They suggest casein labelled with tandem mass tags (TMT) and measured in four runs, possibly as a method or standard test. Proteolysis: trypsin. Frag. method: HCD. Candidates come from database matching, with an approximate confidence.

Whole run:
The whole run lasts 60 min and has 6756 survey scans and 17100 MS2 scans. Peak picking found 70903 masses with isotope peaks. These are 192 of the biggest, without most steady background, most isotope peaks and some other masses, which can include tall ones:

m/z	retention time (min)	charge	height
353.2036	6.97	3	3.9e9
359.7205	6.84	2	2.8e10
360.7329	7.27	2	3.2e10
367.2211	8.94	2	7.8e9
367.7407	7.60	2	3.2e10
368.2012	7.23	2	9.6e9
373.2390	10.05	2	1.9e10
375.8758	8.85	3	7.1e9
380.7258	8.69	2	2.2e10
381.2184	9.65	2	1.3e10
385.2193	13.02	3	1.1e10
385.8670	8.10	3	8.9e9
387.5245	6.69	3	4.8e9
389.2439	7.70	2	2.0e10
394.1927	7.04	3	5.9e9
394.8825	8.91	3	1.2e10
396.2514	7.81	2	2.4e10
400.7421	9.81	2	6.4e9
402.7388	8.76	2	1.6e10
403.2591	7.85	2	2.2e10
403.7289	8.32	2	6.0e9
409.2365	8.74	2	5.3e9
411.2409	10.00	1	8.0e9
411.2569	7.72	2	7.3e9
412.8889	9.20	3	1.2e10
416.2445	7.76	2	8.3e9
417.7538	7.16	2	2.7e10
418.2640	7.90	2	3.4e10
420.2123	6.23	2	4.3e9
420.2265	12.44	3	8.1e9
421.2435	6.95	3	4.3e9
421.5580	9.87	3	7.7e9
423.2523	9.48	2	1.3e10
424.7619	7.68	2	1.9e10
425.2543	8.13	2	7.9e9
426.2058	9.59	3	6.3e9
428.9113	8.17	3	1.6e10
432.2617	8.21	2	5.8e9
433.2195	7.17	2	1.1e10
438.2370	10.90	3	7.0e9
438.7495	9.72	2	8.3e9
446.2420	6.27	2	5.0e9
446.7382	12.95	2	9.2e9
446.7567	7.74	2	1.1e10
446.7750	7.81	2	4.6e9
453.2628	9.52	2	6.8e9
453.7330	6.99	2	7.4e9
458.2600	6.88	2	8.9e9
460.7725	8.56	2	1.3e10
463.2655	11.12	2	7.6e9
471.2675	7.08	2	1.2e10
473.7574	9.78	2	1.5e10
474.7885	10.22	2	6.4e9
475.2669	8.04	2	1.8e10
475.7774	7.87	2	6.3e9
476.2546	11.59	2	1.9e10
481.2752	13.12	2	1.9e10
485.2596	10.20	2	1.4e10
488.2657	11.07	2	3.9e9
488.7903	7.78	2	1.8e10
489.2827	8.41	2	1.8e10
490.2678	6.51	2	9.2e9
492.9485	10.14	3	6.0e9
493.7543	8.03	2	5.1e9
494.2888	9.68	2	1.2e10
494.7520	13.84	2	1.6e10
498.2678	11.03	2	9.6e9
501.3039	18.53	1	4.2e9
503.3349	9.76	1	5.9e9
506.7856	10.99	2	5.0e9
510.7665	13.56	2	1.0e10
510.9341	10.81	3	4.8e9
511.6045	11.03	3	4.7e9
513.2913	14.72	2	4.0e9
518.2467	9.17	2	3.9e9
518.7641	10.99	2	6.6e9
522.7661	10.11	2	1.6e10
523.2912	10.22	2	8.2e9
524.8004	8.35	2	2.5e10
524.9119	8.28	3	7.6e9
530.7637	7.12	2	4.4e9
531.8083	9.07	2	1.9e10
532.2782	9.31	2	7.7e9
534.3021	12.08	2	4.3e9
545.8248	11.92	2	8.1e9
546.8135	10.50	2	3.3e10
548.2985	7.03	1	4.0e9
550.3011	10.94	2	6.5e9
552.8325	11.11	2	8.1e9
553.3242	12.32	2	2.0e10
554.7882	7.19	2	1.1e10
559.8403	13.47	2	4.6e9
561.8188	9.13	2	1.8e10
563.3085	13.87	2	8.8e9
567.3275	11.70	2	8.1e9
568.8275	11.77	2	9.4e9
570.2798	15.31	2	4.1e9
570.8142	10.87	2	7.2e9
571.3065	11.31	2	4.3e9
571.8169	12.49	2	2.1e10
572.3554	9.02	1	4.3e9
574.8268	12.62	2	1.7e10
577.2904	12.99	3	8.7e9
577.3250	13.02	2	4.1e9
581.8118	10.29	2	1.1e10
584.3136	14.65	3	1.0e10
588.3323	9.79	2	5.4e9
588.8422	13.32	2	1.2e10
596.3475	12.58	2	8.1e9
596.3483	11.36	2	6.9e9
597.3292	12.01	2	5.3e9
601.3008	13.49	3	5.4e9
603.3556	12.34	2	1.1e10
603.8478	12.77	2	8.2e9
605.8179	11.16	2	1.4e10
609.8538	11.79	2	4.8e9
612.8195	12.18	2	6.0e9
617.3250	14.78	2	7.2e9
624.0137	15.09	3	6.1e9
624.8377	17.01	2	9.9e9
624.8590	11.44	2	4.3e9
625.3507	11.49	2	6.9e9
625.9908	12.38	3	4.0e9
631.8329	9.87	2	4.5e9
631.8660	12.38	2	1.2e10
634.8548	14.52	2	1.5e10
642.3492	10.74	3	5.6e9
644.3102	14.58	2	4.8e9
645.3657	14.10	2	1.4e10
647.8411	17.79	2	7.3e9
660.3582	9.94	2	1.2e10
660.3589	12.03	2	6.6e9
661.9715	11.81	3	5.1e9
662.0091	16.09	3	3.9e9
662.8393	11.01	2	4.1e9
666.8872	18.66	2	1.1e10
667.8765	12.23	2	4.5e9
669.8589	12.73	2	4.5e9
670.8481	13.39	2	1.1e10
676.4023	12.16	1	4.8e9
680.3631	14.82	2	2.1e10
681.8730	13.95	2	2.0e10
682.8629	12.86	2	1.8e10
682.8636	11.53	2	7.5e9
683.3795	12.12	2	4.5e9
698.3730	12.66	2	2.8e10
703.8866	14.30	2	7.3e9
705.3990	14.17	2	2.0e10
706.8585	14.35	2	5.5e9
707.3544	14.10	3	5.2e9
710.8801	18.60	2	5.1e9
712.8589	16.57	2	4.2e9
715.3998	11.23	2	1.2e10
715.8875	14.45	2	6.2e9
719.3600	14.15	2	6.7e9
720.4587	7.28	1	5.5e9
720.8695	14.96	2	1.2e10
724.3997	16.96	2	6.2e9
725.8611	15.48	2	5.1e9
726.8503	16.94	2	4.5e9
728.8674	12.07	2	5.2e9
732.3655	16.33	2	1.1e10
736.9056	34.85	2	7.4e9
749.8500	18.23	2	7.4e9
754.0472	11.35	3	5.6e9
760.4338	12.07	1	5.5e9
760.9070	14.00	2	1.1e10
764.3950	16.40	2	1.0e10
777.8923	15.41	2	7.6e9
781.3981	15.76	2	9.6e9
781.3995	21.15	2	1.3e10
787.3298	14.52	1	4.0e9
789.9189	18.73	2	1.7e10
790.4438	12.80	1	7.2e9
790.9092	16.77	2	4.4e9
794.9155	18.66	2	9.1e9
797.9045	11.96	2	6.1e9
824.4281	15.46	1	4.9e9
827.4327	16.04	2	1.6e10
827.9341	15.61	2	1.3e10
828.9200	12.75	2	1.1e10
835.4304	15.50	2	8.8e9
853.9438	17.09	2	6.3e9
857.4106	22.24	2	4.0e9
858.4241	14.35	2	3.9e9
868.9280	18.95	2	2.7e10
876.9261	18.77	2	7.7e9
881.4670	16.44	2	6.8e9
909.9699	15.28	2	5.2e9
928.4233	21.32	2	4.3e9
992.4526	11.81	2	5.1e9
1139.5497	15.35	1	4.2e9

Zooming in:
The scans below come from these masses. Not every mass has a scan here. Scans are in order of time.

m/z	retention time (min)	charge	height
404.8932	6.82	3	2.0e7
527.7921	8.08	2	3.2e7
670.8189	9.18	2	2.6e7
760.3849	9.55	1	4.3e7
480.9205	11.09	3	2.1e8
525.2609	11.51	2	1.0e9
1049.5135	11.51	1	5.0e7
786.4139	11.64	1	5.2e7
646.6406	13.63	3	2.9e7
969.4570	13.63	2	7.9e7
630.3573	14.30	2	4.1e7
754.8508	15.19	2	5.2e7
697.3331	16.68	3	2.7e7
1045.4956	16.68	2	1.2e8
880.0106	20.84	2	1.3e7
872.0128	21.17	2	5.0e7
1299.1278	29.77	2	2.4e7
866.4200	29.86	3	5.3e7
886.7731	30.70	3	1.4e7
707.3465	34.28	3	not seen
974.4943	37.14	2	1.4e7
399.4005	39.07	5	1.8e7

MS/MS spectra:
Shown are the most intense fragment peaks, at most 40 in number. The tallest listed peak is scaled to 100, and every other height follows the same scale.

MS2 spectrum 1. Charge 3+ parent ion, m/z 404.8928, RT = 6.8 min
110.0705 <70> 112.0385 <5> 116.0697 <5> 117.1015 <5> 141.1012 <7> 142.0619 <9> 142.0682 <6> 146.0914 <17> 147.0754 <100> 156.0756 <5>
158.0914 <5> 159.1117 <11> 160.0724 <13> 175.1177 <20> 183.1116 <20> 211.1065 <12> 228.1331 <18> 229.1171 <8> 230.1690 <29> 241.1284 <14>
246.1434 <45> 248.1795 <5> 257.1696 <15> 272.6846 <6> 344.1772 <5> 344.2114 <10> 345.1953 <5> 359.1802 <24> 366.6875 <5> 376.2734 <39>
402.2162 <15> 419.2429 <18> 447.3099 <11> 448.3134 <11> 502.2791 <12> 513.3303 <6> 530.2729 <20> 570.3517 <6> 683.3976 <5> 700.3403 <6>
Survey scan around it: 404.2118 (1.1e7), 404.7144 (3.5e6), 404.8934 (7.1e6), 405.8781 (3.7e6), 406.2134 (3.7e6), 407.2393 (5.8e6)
Match: [TMT6plex]-DGQP[Oxidation]GHK[TMT6plex] 90%
Assigned peaks: 110.07 [immonium H]; 230.17 [intact tag]; 257.17 [y2(2+)]; 345.20 [b1]; 376.27 [y1]; 402.22 [b2]; 502.28 [a3]; 513.33 [y2]; 530.27 [b3]; 570.35 [y3]; 683.40 [y4]; 700.34 [b5]

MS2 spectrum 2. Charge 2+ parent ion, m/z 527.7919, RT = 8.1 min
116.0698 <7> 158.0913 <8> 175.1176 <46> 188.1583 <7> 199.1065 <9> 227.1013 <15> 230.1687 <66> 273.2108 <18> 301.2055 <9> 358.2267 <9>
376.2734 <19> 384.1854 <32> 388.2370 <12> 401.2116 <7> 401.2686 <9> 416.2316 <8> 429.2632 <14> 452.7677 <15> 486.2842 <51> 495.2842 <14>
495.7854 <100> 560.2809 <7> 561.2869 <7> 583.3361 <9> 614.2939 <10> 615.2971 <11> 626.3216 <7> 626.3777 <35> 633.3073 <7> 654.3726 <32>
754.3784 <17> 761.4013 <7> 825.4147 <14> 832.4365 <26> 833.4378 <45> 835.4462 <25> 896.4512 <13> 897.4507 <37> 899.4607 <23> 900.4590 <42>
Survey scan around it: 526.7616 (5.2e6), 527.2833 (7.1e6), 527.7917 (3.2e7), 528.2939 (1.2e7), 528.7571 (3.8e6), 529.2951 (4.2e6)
Match: [TMT6plex]-AGAGPAPER 99%
Assigned peaks: 158.09 [y1-17]; 175.12 [y1]; 230.17 [intact tag]; 273.21 [a1]; 301.21 [b1]; 358.23 [b2]; 384.19 [y3-17]; 401.21 [y3]; 401.27 [a3]; 429.26 [b3]; 486.28 [b4]; 583.34 [b5]; 626.32 [y6]; 626.38 [a6]; 654.37 [b6]; 754.38 [y8]

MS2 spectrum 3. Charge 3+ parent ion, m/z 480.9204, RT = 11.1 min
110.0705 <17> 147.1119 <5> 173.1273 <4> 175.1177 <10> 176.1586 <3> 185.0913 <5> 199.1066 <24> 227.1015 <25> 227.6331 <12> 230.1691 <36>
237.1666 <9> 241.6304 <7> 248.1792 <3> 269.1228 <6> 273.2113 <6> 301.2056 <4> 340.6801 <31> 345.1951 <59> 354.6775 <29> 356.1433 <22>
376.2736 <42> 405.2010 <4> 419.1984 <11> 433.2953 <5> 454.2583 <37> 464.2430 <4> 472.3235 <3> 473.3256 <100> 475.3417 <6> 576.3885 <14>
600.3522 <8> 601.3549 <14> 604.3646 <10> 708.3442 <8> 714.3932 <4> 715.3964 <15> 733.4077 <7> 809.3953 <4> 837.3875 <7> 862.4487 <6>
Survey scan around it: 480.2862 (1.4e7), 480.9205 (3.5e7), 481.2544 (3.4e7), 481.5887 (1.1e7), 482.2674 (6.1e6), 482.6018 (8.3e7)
Match: [TMT6plex]-DHPEEMPK[TMT6plex] 99%
Assigned peaks: 110.07 [immonium H]; 199.11 [internal PE-28]; 227.10 [internal PE]; 230.17 [intact tag]; 237.17 [y2(2+)]; 241.63 [b2(2+)]; 345.20 [b1]; 354.68 [b4(2+)]; 356.14 [internal PEE]; 376.27 [y1]; 419.20 [b5(2+)]; 454.26 [a2]; 464.24 [b2-18]; 473.33 [y2]; 604.36 [y3]; 708.34 [b4]; 715.40 [y4-18]; 733.41 [y4]; 809.40 [a5]; 837.39 [b5]; 862.45 [y5]

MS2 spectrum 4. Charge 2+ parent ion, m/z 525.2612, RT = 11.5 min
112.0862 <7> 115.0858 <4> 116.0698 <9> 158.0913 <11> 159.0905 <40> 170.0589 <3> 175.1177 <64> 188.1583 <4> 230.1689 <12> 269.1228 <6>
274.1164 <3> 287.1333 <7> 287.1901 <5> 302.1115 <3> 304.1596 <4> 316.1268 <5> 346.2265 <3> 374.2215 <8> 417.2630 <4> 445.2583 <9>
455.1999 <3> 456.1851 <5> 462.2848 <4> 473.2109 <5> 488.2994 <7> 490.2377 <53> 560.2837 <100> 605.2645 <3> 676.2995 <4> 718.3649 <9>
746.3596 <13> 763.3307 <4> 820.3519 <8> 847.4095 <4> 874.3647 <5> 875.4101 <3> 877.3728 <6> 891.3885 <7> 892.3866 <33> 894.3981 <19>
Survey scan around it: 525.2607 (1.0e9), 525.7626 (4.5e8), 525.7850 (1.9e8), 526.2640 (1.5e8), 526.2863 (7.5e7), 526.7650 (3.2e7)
Match: [TMT6plex]-GSADWER 99%
Assigned peaks: 112.09 [immonium R-17]; 158.09 [y1-17]; 159.09 [immonium W]; 175.12 [y1]; 230.17 [intact tag]; 274.12 [internal DW-28]; 287.13 [y2-17]; 287.19 [b1]; 302.11 [internal DW]; 304.16 [y2]; 316.13 [internal WE]; 346.23 [a2]; 374.22 [b2]; 417.26 [a3]; 445.26 [b3]; 473.21 [y3-17]; 490.24 [y3]; 560.28 [b4]; 605.26 [y4]; 676.30 [y5]; 718.36 [a5]; 746.36 [b5]; 763.33 [y6]; 847.41 [a6]; 875.41 [b6]

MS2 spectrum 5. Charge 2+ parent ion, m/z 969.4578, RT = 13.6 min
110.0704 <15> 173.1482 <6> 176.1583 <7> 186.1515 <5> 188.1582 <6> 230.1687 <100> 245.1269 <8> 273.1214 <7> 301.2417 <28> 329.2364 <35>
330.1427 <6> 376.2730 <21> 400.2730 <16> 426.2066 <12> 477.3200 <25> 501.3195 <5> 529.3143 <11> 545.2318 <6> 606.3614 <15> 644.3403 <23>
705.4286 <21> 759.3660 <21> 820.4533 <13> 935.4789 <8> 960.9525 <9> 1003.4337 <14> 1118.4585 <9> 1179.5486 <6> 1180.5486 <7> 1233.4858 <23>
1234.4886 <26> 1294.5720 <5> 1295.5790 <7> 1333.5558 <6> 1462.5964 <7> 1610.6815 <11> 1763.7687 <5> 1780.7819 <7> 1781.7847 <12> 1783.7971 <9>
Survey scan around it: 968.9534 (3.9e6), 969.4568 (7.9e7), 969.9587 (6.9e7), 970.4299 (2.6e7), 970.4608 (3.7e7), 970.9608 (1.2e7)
Match: [TMT6plex]-VAEDDEDDDVETK[TMT6plex] 99%
Assigned peaks: 230.17 [intact tag]; 301.24 [a1]; 329.24 [b1]; 376.27 [y1]; 400.27 [b2]; 477.32 [y2]; 501.32 [a3]; 529.31 [b3]; 606.36 [y3]; 644.34 [b4]; 705.43 [y4]; 759.37 [b5]; 820.45 [y5]; 935.48 [y6]; 960.95 [parent-17(2+)]; 1003.43 [b7]; 1118.46 [b8]; 1179.55 [y8]; 1180.55 [y8+i]; 1233.49 [b9]; 1234.49 [b9+i]; 1294.57 [y9]; 1295.58 [y9+i]

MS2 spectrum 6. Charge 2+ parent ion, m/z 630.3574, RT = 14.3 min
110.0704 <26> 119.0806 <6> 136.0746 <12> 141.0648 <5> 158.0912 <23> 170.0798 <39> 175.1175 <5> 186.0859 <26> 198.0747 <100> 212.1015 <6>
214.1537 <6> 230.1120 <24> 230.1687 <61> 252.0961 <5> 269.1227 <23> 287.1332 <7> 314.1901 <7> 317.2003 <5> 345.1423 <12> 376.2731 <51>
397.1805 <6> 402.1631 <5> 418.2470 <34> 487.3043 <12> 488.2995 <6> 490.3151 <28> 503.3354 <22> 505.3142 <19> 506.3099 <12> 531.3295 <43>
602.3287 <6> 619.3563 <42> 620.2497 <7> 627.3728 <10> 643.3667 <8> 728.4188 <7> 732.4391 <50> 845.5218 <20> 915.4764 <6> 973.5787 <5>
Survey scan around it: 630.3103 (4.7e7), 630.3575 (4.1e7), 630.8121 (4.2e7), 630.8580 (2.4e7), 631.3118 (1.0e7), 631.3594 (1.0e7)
Match: NATQILNEK[TMT6plex] 99%
Assigned peaks: 158.09 [a2]; 186.09 [b2]; 230.17 [intact tag]; 269.12 [b3-18]; 287.13 [b3]; 376.27 [y1]; 397.18 [b4-18]; 487.30 [y2-18]; 505.31 [y2]; 602.33 [y3-17]; 619.36 [y3]; 732.44 [y4]; 845.52 [y5]; 973.58 [y6]

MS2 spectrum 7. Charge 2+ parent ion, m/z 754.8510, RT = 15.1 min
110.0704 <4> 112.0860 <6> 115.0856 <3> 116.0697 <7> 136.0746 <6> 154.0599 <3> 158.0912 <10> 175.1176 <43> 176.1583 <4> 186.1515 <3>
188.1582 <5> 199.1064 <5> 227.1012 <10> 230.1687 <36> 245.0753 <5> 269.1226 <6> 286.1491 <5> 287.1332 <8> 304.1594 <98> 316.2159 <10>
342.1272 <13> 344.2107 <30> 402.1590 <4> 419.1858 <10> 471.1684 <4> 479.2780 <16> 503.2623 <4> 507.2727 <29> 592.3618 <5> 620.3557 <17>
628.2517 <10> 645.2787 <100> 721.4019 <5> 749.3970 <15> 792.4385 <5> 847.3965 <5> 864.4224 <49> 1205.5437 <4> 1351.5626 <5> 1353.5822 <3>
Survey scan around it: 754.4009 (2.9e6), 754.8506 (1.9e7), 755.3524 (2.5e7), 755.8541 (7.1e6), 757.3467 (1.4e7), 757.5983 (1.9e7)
Match: [TMT6plex]-NYLEDPEDER 99%
Assigned peaks: 112.09 [immonium R-17]; 136.07 [immonium Y]; 158.09 [y1-17]; 175.12 [y1]; 199.11 [internal PE-28]; 227.10 [internal PE]; 230.17 [intact tag]; 245.08 [internal ED]; 286.15 [y2-18]; 287.13 [y2-17]; 304.16 [y2]; 316.22 [a1]; 342.13 [internal EDP]; 344.21 [b1]; 402.16 [y3-17]; 419.19 [y3]; 471.17 [internal EDPE]; 479.28 [a2]; 507.27 [b2]; 592.36 [a3]; 620.36 [b3]; 628.25 [y5-17]; 645.28 [y5]; 721.40 [a4]; 749.40 [b4]; 847.40 [b5-17]; 864.42 [b5]; 1205.54 [b8]

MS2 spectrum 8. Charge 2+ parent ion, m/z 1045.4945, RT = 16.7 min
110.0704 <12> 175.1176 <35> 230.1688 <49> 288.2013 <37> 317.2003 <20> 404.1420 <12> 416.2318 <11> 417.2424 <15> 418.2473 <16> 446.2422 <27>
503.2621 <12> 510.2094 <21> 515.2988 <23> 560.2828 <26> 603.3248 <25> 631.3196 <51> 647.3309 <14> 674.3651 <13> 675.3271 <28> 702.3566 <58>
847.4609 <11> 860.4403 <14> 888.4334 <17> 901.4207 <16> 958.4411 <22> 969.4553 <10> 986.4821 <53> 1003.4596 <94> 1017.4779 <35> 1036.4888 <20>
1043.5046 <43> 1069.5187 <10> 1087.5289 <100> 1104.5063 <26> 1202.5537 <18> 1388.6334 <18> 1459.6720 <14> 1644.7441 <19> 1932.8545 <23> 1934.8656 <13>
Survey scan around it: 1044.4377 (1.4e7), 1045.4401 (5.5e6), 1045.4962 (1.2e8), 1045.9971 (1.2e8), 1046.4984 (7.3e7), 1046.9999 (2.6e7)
Match: [TMT6plex]-SEGGAAWDTPGASQEELR 99%
Assigned peaks: 175.12 [y1]; 230.17 [intact tag]; 288.20 [y2]; 317.20 [b1]; 417.24 [y3]; 418.25 [a2]; 446.24 [b2]; 503.26 [b3]; 560.28 [b4]; 603.32 [a5]; 631.32 [b5]; 674.37 [a6]; 702.36 [b6]; 860.44 [a7]; 888.43 [b7]; 969.46 [y9-17]; 986.48 [y9]; 1003.46 [b8]; 1036.49 [parent-18(2+)]; 1069.52 [y10-18]; 1087.53 [y10]; 1104.51 [b9]; 1202.55 [y11]; 1388.63 [y12]; 1459.67 [y13]; 1644.74 [y16]

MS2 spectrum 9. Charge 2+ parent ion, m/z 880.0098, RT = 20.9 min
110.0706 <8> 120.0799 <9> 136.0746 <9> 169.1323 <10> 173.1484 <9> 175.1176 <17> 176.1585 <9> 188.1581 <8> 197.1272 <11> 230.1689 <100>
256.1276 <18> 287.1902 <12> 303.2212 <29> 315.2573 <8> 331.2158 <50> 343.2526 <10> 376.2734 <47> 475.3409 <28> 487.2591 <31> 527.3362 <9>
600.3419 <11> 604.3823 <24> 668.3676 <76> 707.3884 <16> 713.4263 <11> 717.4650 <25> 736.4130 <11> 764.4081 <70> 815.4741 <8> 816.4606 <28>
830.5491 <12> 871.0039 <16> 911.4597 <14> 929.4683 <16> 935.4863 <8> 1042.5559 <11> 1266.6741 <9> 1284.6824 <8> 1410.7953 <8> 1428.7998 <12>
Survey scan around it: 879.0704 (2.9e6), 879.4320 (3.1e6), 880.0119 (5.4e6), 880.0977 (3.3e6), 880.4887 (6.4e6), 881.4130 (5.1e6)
Match: no confident match

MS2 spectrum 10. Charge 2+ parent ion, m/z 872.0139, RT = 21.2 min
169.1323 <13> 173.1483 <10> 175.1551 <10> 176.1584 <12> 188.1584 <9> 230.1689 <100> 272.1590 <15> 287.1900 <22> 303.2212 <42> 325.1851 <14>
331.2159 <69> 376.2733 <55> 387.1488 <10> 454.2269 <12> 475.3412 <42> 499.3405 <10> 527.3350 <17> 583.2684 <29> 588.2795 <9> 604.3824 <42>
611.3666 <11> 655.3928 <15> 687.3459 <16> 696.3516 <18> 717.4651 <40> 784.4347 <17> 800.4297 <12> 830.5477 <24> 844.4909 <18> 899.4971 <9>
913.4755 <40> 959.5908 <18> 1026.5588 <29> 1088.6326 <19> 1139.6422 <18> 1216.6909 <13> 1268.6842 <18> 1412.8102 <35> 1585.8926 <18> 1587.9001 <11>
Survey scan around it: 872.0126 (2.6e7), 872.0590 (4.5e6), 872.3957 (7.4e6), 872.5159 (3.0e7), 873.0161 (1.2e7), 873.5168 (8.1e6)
Match: [TMT6plex]-TPVQEEIIEVK[TMT6plex] 99%
Assigned peaks: 230.17 [intact tag]; 303.22 [a1]; 325.19 [internal PVQ]; 331.22 [b1]; 376.27 [y1]; 387.15 [internal QEE]; 454.23 [internal PVQE]; 475.34 [y2]; 499.34 [a3]; 527.34 [b3]; 583.27 [internal PVQEE]; 604.38 [y3]; 655.39 [b4]; 696.35 [internal PVQEEI]; 717.47 [y4]; 784.43 [b5]; 830.55 [y5]; 913.48 [b6]; 959.59 [y6]; 1026.56 [b7]; 1088.63 [y7]; 1139.64 [b8]; 1216.69 [y8]; 1268.68 [b9]; 1412.81 [y10]
Probable second peptide in the scan: [TMT6plex]-DENVIVPEEIK[TMT6plex] [z=2] - 588.28 [b3]; 687.35 [b4]; 800.43 [b5]; 844.49 [y5]; 899.50 [b6]

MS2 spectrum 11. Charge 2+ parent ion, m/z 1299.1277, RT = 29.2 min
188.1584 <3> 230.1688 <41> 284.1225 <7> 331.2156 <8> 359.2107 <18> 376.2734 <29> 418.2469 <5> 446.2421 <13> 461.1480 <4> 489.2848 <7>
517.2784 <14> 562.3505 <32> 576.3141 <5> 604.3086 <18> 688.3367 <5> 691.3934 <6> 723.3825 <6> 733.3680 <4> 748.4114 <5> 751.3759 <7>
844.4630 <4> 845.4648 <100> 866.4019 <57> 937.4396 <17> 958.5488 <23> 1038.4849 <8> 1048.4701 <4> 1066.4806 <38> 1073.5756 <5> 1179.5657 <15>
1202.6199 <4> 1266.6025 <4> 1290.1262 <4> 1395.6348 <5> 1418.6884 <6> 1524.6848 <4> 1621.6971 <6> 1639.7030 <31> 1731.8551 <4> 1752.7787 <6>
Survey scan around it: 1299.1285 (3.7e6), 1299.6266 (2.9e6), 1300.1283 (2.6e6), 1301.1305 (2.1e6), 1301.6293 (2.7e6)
Match: [TMT6plex]-ESASFDAEISEEDIPGEWK[TMT6plex] 99%
Assigned peaks: 230.17 [intact tag]; 284.12 [internal PGE]; 331.22 [a1]; 359.21 [b1]; 376.27 [y1]; 418.25 [a2]; 446.24 [b2]; 461.15 [internal SEED]; 489.28 [a3]; 517.28 [b3]; 562.35 [y2]; 576.31 [a4]; 604.31 [b4]; 691.39 [y3]; 723.38 [a5]; 733.37 [b5-18]; 748.41 [y4]; 751.38 [b5]; 845.46 [y5]; 866.40 [b6]; 937.44 [b7]; 958.55 [y6]; 1038.48 [a8]; 1048.47 [b8-18]; 1066.48 [b8]; 1073.58 [y7]; 1179.57 [b9]; 1202.62 [y8]; 1266.60 [b10]; 1290.13 [parent-18(2+)]; 1395.63 [b11]; 1418.69 [y10]; 1524.68 [b12]; 1621.70 [b13-18]; 1639.70 [b13]; 1731.86 [y13]; 1752.78 [b14]

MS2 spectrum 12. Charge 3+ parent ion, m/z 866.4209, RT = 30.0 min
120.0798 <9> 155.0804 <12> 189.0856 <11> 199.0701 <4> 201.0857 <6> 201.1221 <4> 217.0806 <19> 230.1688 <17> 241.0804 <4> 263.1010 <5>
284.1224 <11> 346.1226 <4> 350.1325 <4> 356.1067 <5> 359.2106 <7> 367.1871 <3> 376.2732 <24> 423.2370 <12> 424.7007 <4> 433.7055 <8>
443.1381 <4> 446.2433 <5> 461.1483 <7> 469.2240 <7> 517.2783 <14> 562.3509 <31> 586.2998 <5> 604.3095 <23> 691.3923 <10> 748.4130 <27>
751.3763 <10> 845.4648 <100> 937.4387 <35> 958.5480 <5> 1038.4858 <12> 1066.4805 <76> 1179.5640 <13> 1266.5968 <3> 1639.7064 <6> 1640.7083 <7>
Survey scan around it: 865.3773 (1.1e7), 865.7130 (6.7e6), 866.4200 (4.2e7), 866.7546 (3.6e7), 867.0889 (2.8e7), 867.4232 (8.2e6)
The same neutral mass as scan 11, at another charge. Shared peaks include scan 11's b10, b13, y1, y2, y3, y4, y5 and y6.
Match: [TMT6plex]-ESASFDAEISEEDIPGEWK[TMT6plex] 99%
Assigned peaks: 120.08 [immonium F]; 155.08 [internal PG]; 189.09 [internal SE-28]; 199.07 [internal SE-18]; 201.09 [internal AE]; 201.12 [internal IS]; 217.08 [internal SE]; 230.17 [intact tag]; 263.10 [internal FD]; 284.12 [internal PGE]; 346.12 [internal SEE]; 350.13 [internal SFD]; 359.21 [b1]; 376.27 [y1]; 423.24 [y5(2+)]; 446.24 [b2]; 461.15 [internal SEED]; 517.28 [b3]; 562.35 [y2]; 586.30 [b4-18]; 604.31 [b4]; 691.39 [y3]; 748.41 [y4]; 751.38 [b5]; 845.46 [y5]; 937.44 [b7]; 958.55 [y6]; 1038.49 [a8]; 1066.48 [b8]; 1179.56 [b9]; 1266.60 [b10]; 1639.71 [b13]; 1640.71 [b13+i]

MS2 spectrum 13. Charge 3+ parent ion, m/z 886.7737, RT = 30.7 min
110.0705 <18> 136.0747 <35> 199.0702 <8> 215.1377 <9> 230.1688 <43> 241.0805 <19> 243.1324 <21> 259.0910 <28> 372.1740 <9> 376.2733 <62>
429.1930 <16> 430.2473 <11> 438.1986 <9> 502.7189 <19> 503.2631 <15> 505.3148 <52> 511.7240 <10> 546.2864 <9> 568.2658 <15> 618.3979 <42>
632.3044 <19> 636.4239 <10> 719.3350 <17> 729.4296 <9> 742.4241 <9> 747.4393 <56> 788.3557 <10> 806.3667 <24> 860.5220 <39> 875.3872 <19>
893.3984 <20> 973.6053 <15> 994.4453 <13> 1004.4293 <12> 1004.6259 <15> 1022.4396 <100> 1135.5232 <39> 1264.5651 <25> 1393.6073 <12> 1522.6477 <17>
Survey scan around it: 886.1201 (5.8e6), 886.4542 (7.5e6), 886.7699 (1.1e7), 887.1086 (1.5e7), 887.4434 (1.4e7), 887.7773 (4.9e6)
Match: [TMT6plex]-ASDESSSELEEEYLIELEK[TMT6plex] 99%
Assigned peaks: 136.07 [immonium Y]; 215.14 [internal EL-28]; 230.17 [intact tag]; 241.08 [internal EE-18]; 243.13 [internal EL]; 259.09 [internal EE]; 372.17 [internal ELE]; 376.27 [y1]; 503.26 [b3]; 505.31 [y2]; 618.40 [y3]; 632.30 [b4]; 719.34 [b5]; 729.43 [y4-18]; 747.44 [y4]; 788.36 [b6-18]; 806.37 [b6]; 860.52 [y5]; 875.39 [b7-18]; 893.40 [b7]; 973.61 [y6]; 994.45 [a8]; 1004.43 [b8-18]; 1022.44 [b8]; 1135.52 [b9]; 1264.57 [b10]; 1393.61 [b11]; 1522.65 [b12]

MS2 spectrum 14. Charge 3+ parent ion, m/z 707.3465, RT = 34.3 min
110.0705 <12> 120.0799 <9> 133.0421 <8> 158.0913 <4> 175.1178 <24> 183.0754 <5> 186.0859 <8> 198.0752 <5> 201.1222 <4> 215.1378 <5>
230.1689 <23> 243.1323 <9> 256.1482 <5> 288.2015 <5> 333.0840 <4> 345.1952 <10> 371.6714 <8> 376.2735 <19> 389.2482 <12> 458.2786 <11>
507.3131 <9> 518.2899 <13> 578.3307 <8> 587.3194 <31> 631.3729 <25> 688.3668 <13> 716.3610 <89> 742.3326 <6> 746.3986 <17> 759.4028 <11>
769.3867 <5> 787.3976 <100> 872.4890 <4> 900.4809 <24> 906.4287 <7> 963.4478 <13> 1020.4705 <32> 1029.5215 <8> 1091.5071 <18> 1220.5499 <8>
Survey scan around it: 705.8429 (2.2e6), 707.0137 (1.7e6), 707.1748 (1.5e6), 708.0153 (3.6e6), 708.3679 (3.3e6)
Match: [TMT6plex]-DLEEALEAGGC[Carbamidomethyl]DLETLR 99%
Assigned peaks: 133.04 [immonium C(cam)]; 158.09 [y1-17]; 175.12 [y1]; 186.09 [internal AGG]; 215.14 [internal TL]; 230.17 [intact tag]; 243.13 [internal LE]; 288.20 [y2]; 333.08 [internal GC[Carbamidomethyl]D]; 345.20 [b1]; 389.25 [y3]; 458.28 [b2]; 518.29 [y4]; 587.32 [b3]; 631.37 [y5]; 688.37 [a4]; 716.36 [b4]; 746.40 [y6]; 759.40 [a5]; 769.39 [b5-18]; 787.40 [b5]; 872.49 [a6]; 900.48 [b6]; 906.43 [y7]; 963.45 [y8]; 1020.47 [y9]; 1029.52 [b7]; 1091.51 [y10]; 1220.55 [y11]

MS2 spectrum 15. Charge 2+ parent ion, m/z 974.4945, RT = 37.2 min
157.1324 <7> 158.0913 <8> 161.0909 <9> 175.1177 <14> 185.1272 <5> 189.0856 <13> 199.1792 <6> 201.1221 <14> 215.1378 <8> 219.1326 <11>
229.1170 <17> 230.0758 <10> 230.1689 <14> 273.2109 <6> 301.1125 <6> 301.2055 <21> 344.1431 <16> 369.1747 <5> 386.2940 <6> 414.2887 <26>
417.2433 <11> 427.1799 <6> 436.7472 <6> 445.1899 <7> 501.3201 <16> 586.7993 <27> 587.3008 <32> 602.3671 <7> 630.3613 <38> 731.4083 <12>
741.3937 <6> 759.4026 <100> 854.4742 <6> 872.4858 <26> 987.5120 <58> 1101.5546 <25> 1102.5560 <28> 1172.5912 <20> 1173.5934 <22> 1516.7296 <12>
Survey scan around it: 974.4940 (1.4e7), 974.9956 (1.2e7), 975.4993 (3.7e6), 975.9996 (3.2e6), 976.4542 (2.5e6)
Match: [TMT6plex]-AISEELDNALN[Deamidated]DITSL 90%
Assigned peaks: 157.13 [internal AL-28]; 161.09 [internal TS-28]; 185.13 [internal AL]; 189.09 [internal TS]; 201.12 [y2-18]; 215.14 [internal IT]; 219.13 [y2]; 229.12 [internal LD]; 230.08 [internal DN]; 230.17 [intact tag]; 273.21 [a1]; 301.11 [internal DNA]; 301.21 [b1]; 344.14 [internal LN[Deamidated]D]; 386.29 [a2]; 414.29 [b2]; 445.19 [internal N[Deamidated]DIT]; 501.32 [b3]; 602.37 [a4]; 630.36 [b4]; 731.41 [a5]; 741.39 [b5-18]; 759.40 [b5]; 854.47 [b6-18]; 872.49 [b6]; 987.51 [b7]; 1101.55 [b8]; 1102.56 [b8+i]; 1172.59 [b9]; 1173.59 [b9+i]

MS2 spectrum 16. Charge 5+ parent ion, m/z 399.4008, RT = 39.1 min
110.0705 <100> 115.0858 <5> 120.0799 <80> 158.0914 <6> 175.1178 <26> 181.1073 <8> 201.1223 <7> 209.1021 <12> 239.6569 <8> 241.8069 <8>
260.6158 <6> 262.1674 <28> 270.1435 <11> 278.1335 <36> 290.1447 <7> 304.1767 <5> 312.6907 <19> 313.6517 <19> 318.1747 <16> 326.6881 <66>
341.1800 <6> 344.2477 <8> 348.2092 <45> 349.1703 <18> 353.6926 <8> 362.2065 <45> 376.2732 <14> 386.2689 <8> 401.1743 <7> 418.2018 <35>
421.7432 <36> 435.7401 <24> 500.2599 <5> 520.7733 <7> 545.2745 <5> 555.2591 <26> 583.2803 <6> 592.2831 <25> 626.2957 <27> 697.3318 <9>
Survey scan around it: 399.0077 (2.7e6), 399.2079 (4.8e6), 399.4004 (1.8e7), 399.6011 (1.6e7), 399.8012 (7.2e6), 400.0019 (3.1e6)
Match: [TMT6plex]-RHEAFES[Dehydrated]DLAAHQDR 55%; [TMT6plex]-RHEAFESD[Dehydrated]LAAHQDR 30%
Assigned peaks for the leading candidate: 110.07 [immonium H]; 120.08 [immonium F]; 158.09 [y1-17]; 175.12 [y1]; 181.11 [internal AH-28]; 209.10 [internal AH]; 241.81 [b4(3+)]; 262.17 [b2(2+)]; 278.13 [y4(2+)]; 290.14 [y2]; 313.65 [y5(2+)]; 318.17 [b3-17(2+)]; 326.69 [b3(2+)]; 349.17 [y6(2+)]; 353.69 [b4-17(2+)]; 362.21 [b4(2+)]; 386.27 [b1]; 401.17 [y3-17]; 418.20 [y3]; 435.74 [b5(2+)]; 500.26 [b6(2+)]; 555.26 [y4]; 583.28 [b8-18(2+)]; 592.28 [b8(2+)]; 626.30 [y5]; 697.33 [y6]

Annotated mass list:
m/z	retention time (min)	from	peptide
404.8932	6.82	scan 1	[TMT6plex]-DGQP[Oxidation]GHK[TMT6plex]
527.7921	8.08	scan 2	[TMT6plex]-AGAGPAPER
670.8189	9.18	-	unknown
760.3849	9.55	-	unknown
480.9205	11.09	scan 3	[TMT6plex]-DHPEEMPK[TMT6plex]
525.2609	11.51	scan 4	[TMT6plex]-GSADWER
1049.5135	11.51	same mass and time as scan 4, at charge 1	[TMT6plex]-GSADWER
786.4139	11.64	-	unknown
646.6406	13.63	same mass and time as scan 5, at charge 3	[TMT6plex]-VAEDDEDDDVETK[TMT6plex]
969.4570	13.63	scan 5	[TMT6plex]-VAEDDEDDDVETK[TMT6plex]
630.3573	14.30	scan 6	NATQILNEK[TMT6plex]
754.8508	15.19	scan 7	[TMT6plex]-NYLEDPEDER
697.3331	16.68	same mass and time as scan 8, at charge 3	[TMT6plex]-SEGGAAWDTPGASQEELR
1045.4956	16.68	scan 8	[TMT6plex]-SEGGAAWDTPGASQEELR
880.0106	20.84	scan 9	unknown
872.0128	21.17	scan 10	[TMT6plex]-TPVQEEIIEVK[TMT6plex]
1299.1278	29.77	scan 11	[TMT6plex]-ESASFDAEISEEDIPGEWK[TMT6plex]
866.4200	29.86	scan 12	[TMT6plex]-ESASFDAEISEEDIPGEWK[TMT6plex]
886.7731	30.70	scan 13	[TMT6plex]-ASDESSSELEEEYLIELEK[TMT6plex]
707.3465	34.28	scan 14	[TMT6plex]-DLEEALEAGGC[Carbamidomethyl]DLETLR
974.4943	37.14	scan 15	[TMT6plex]-AISEELDNALN[Deamidated]DITSL
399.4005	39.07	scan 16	[TMT6plex]-RHEAFES[Dehydrated]DLAAHQDR (site uncertain)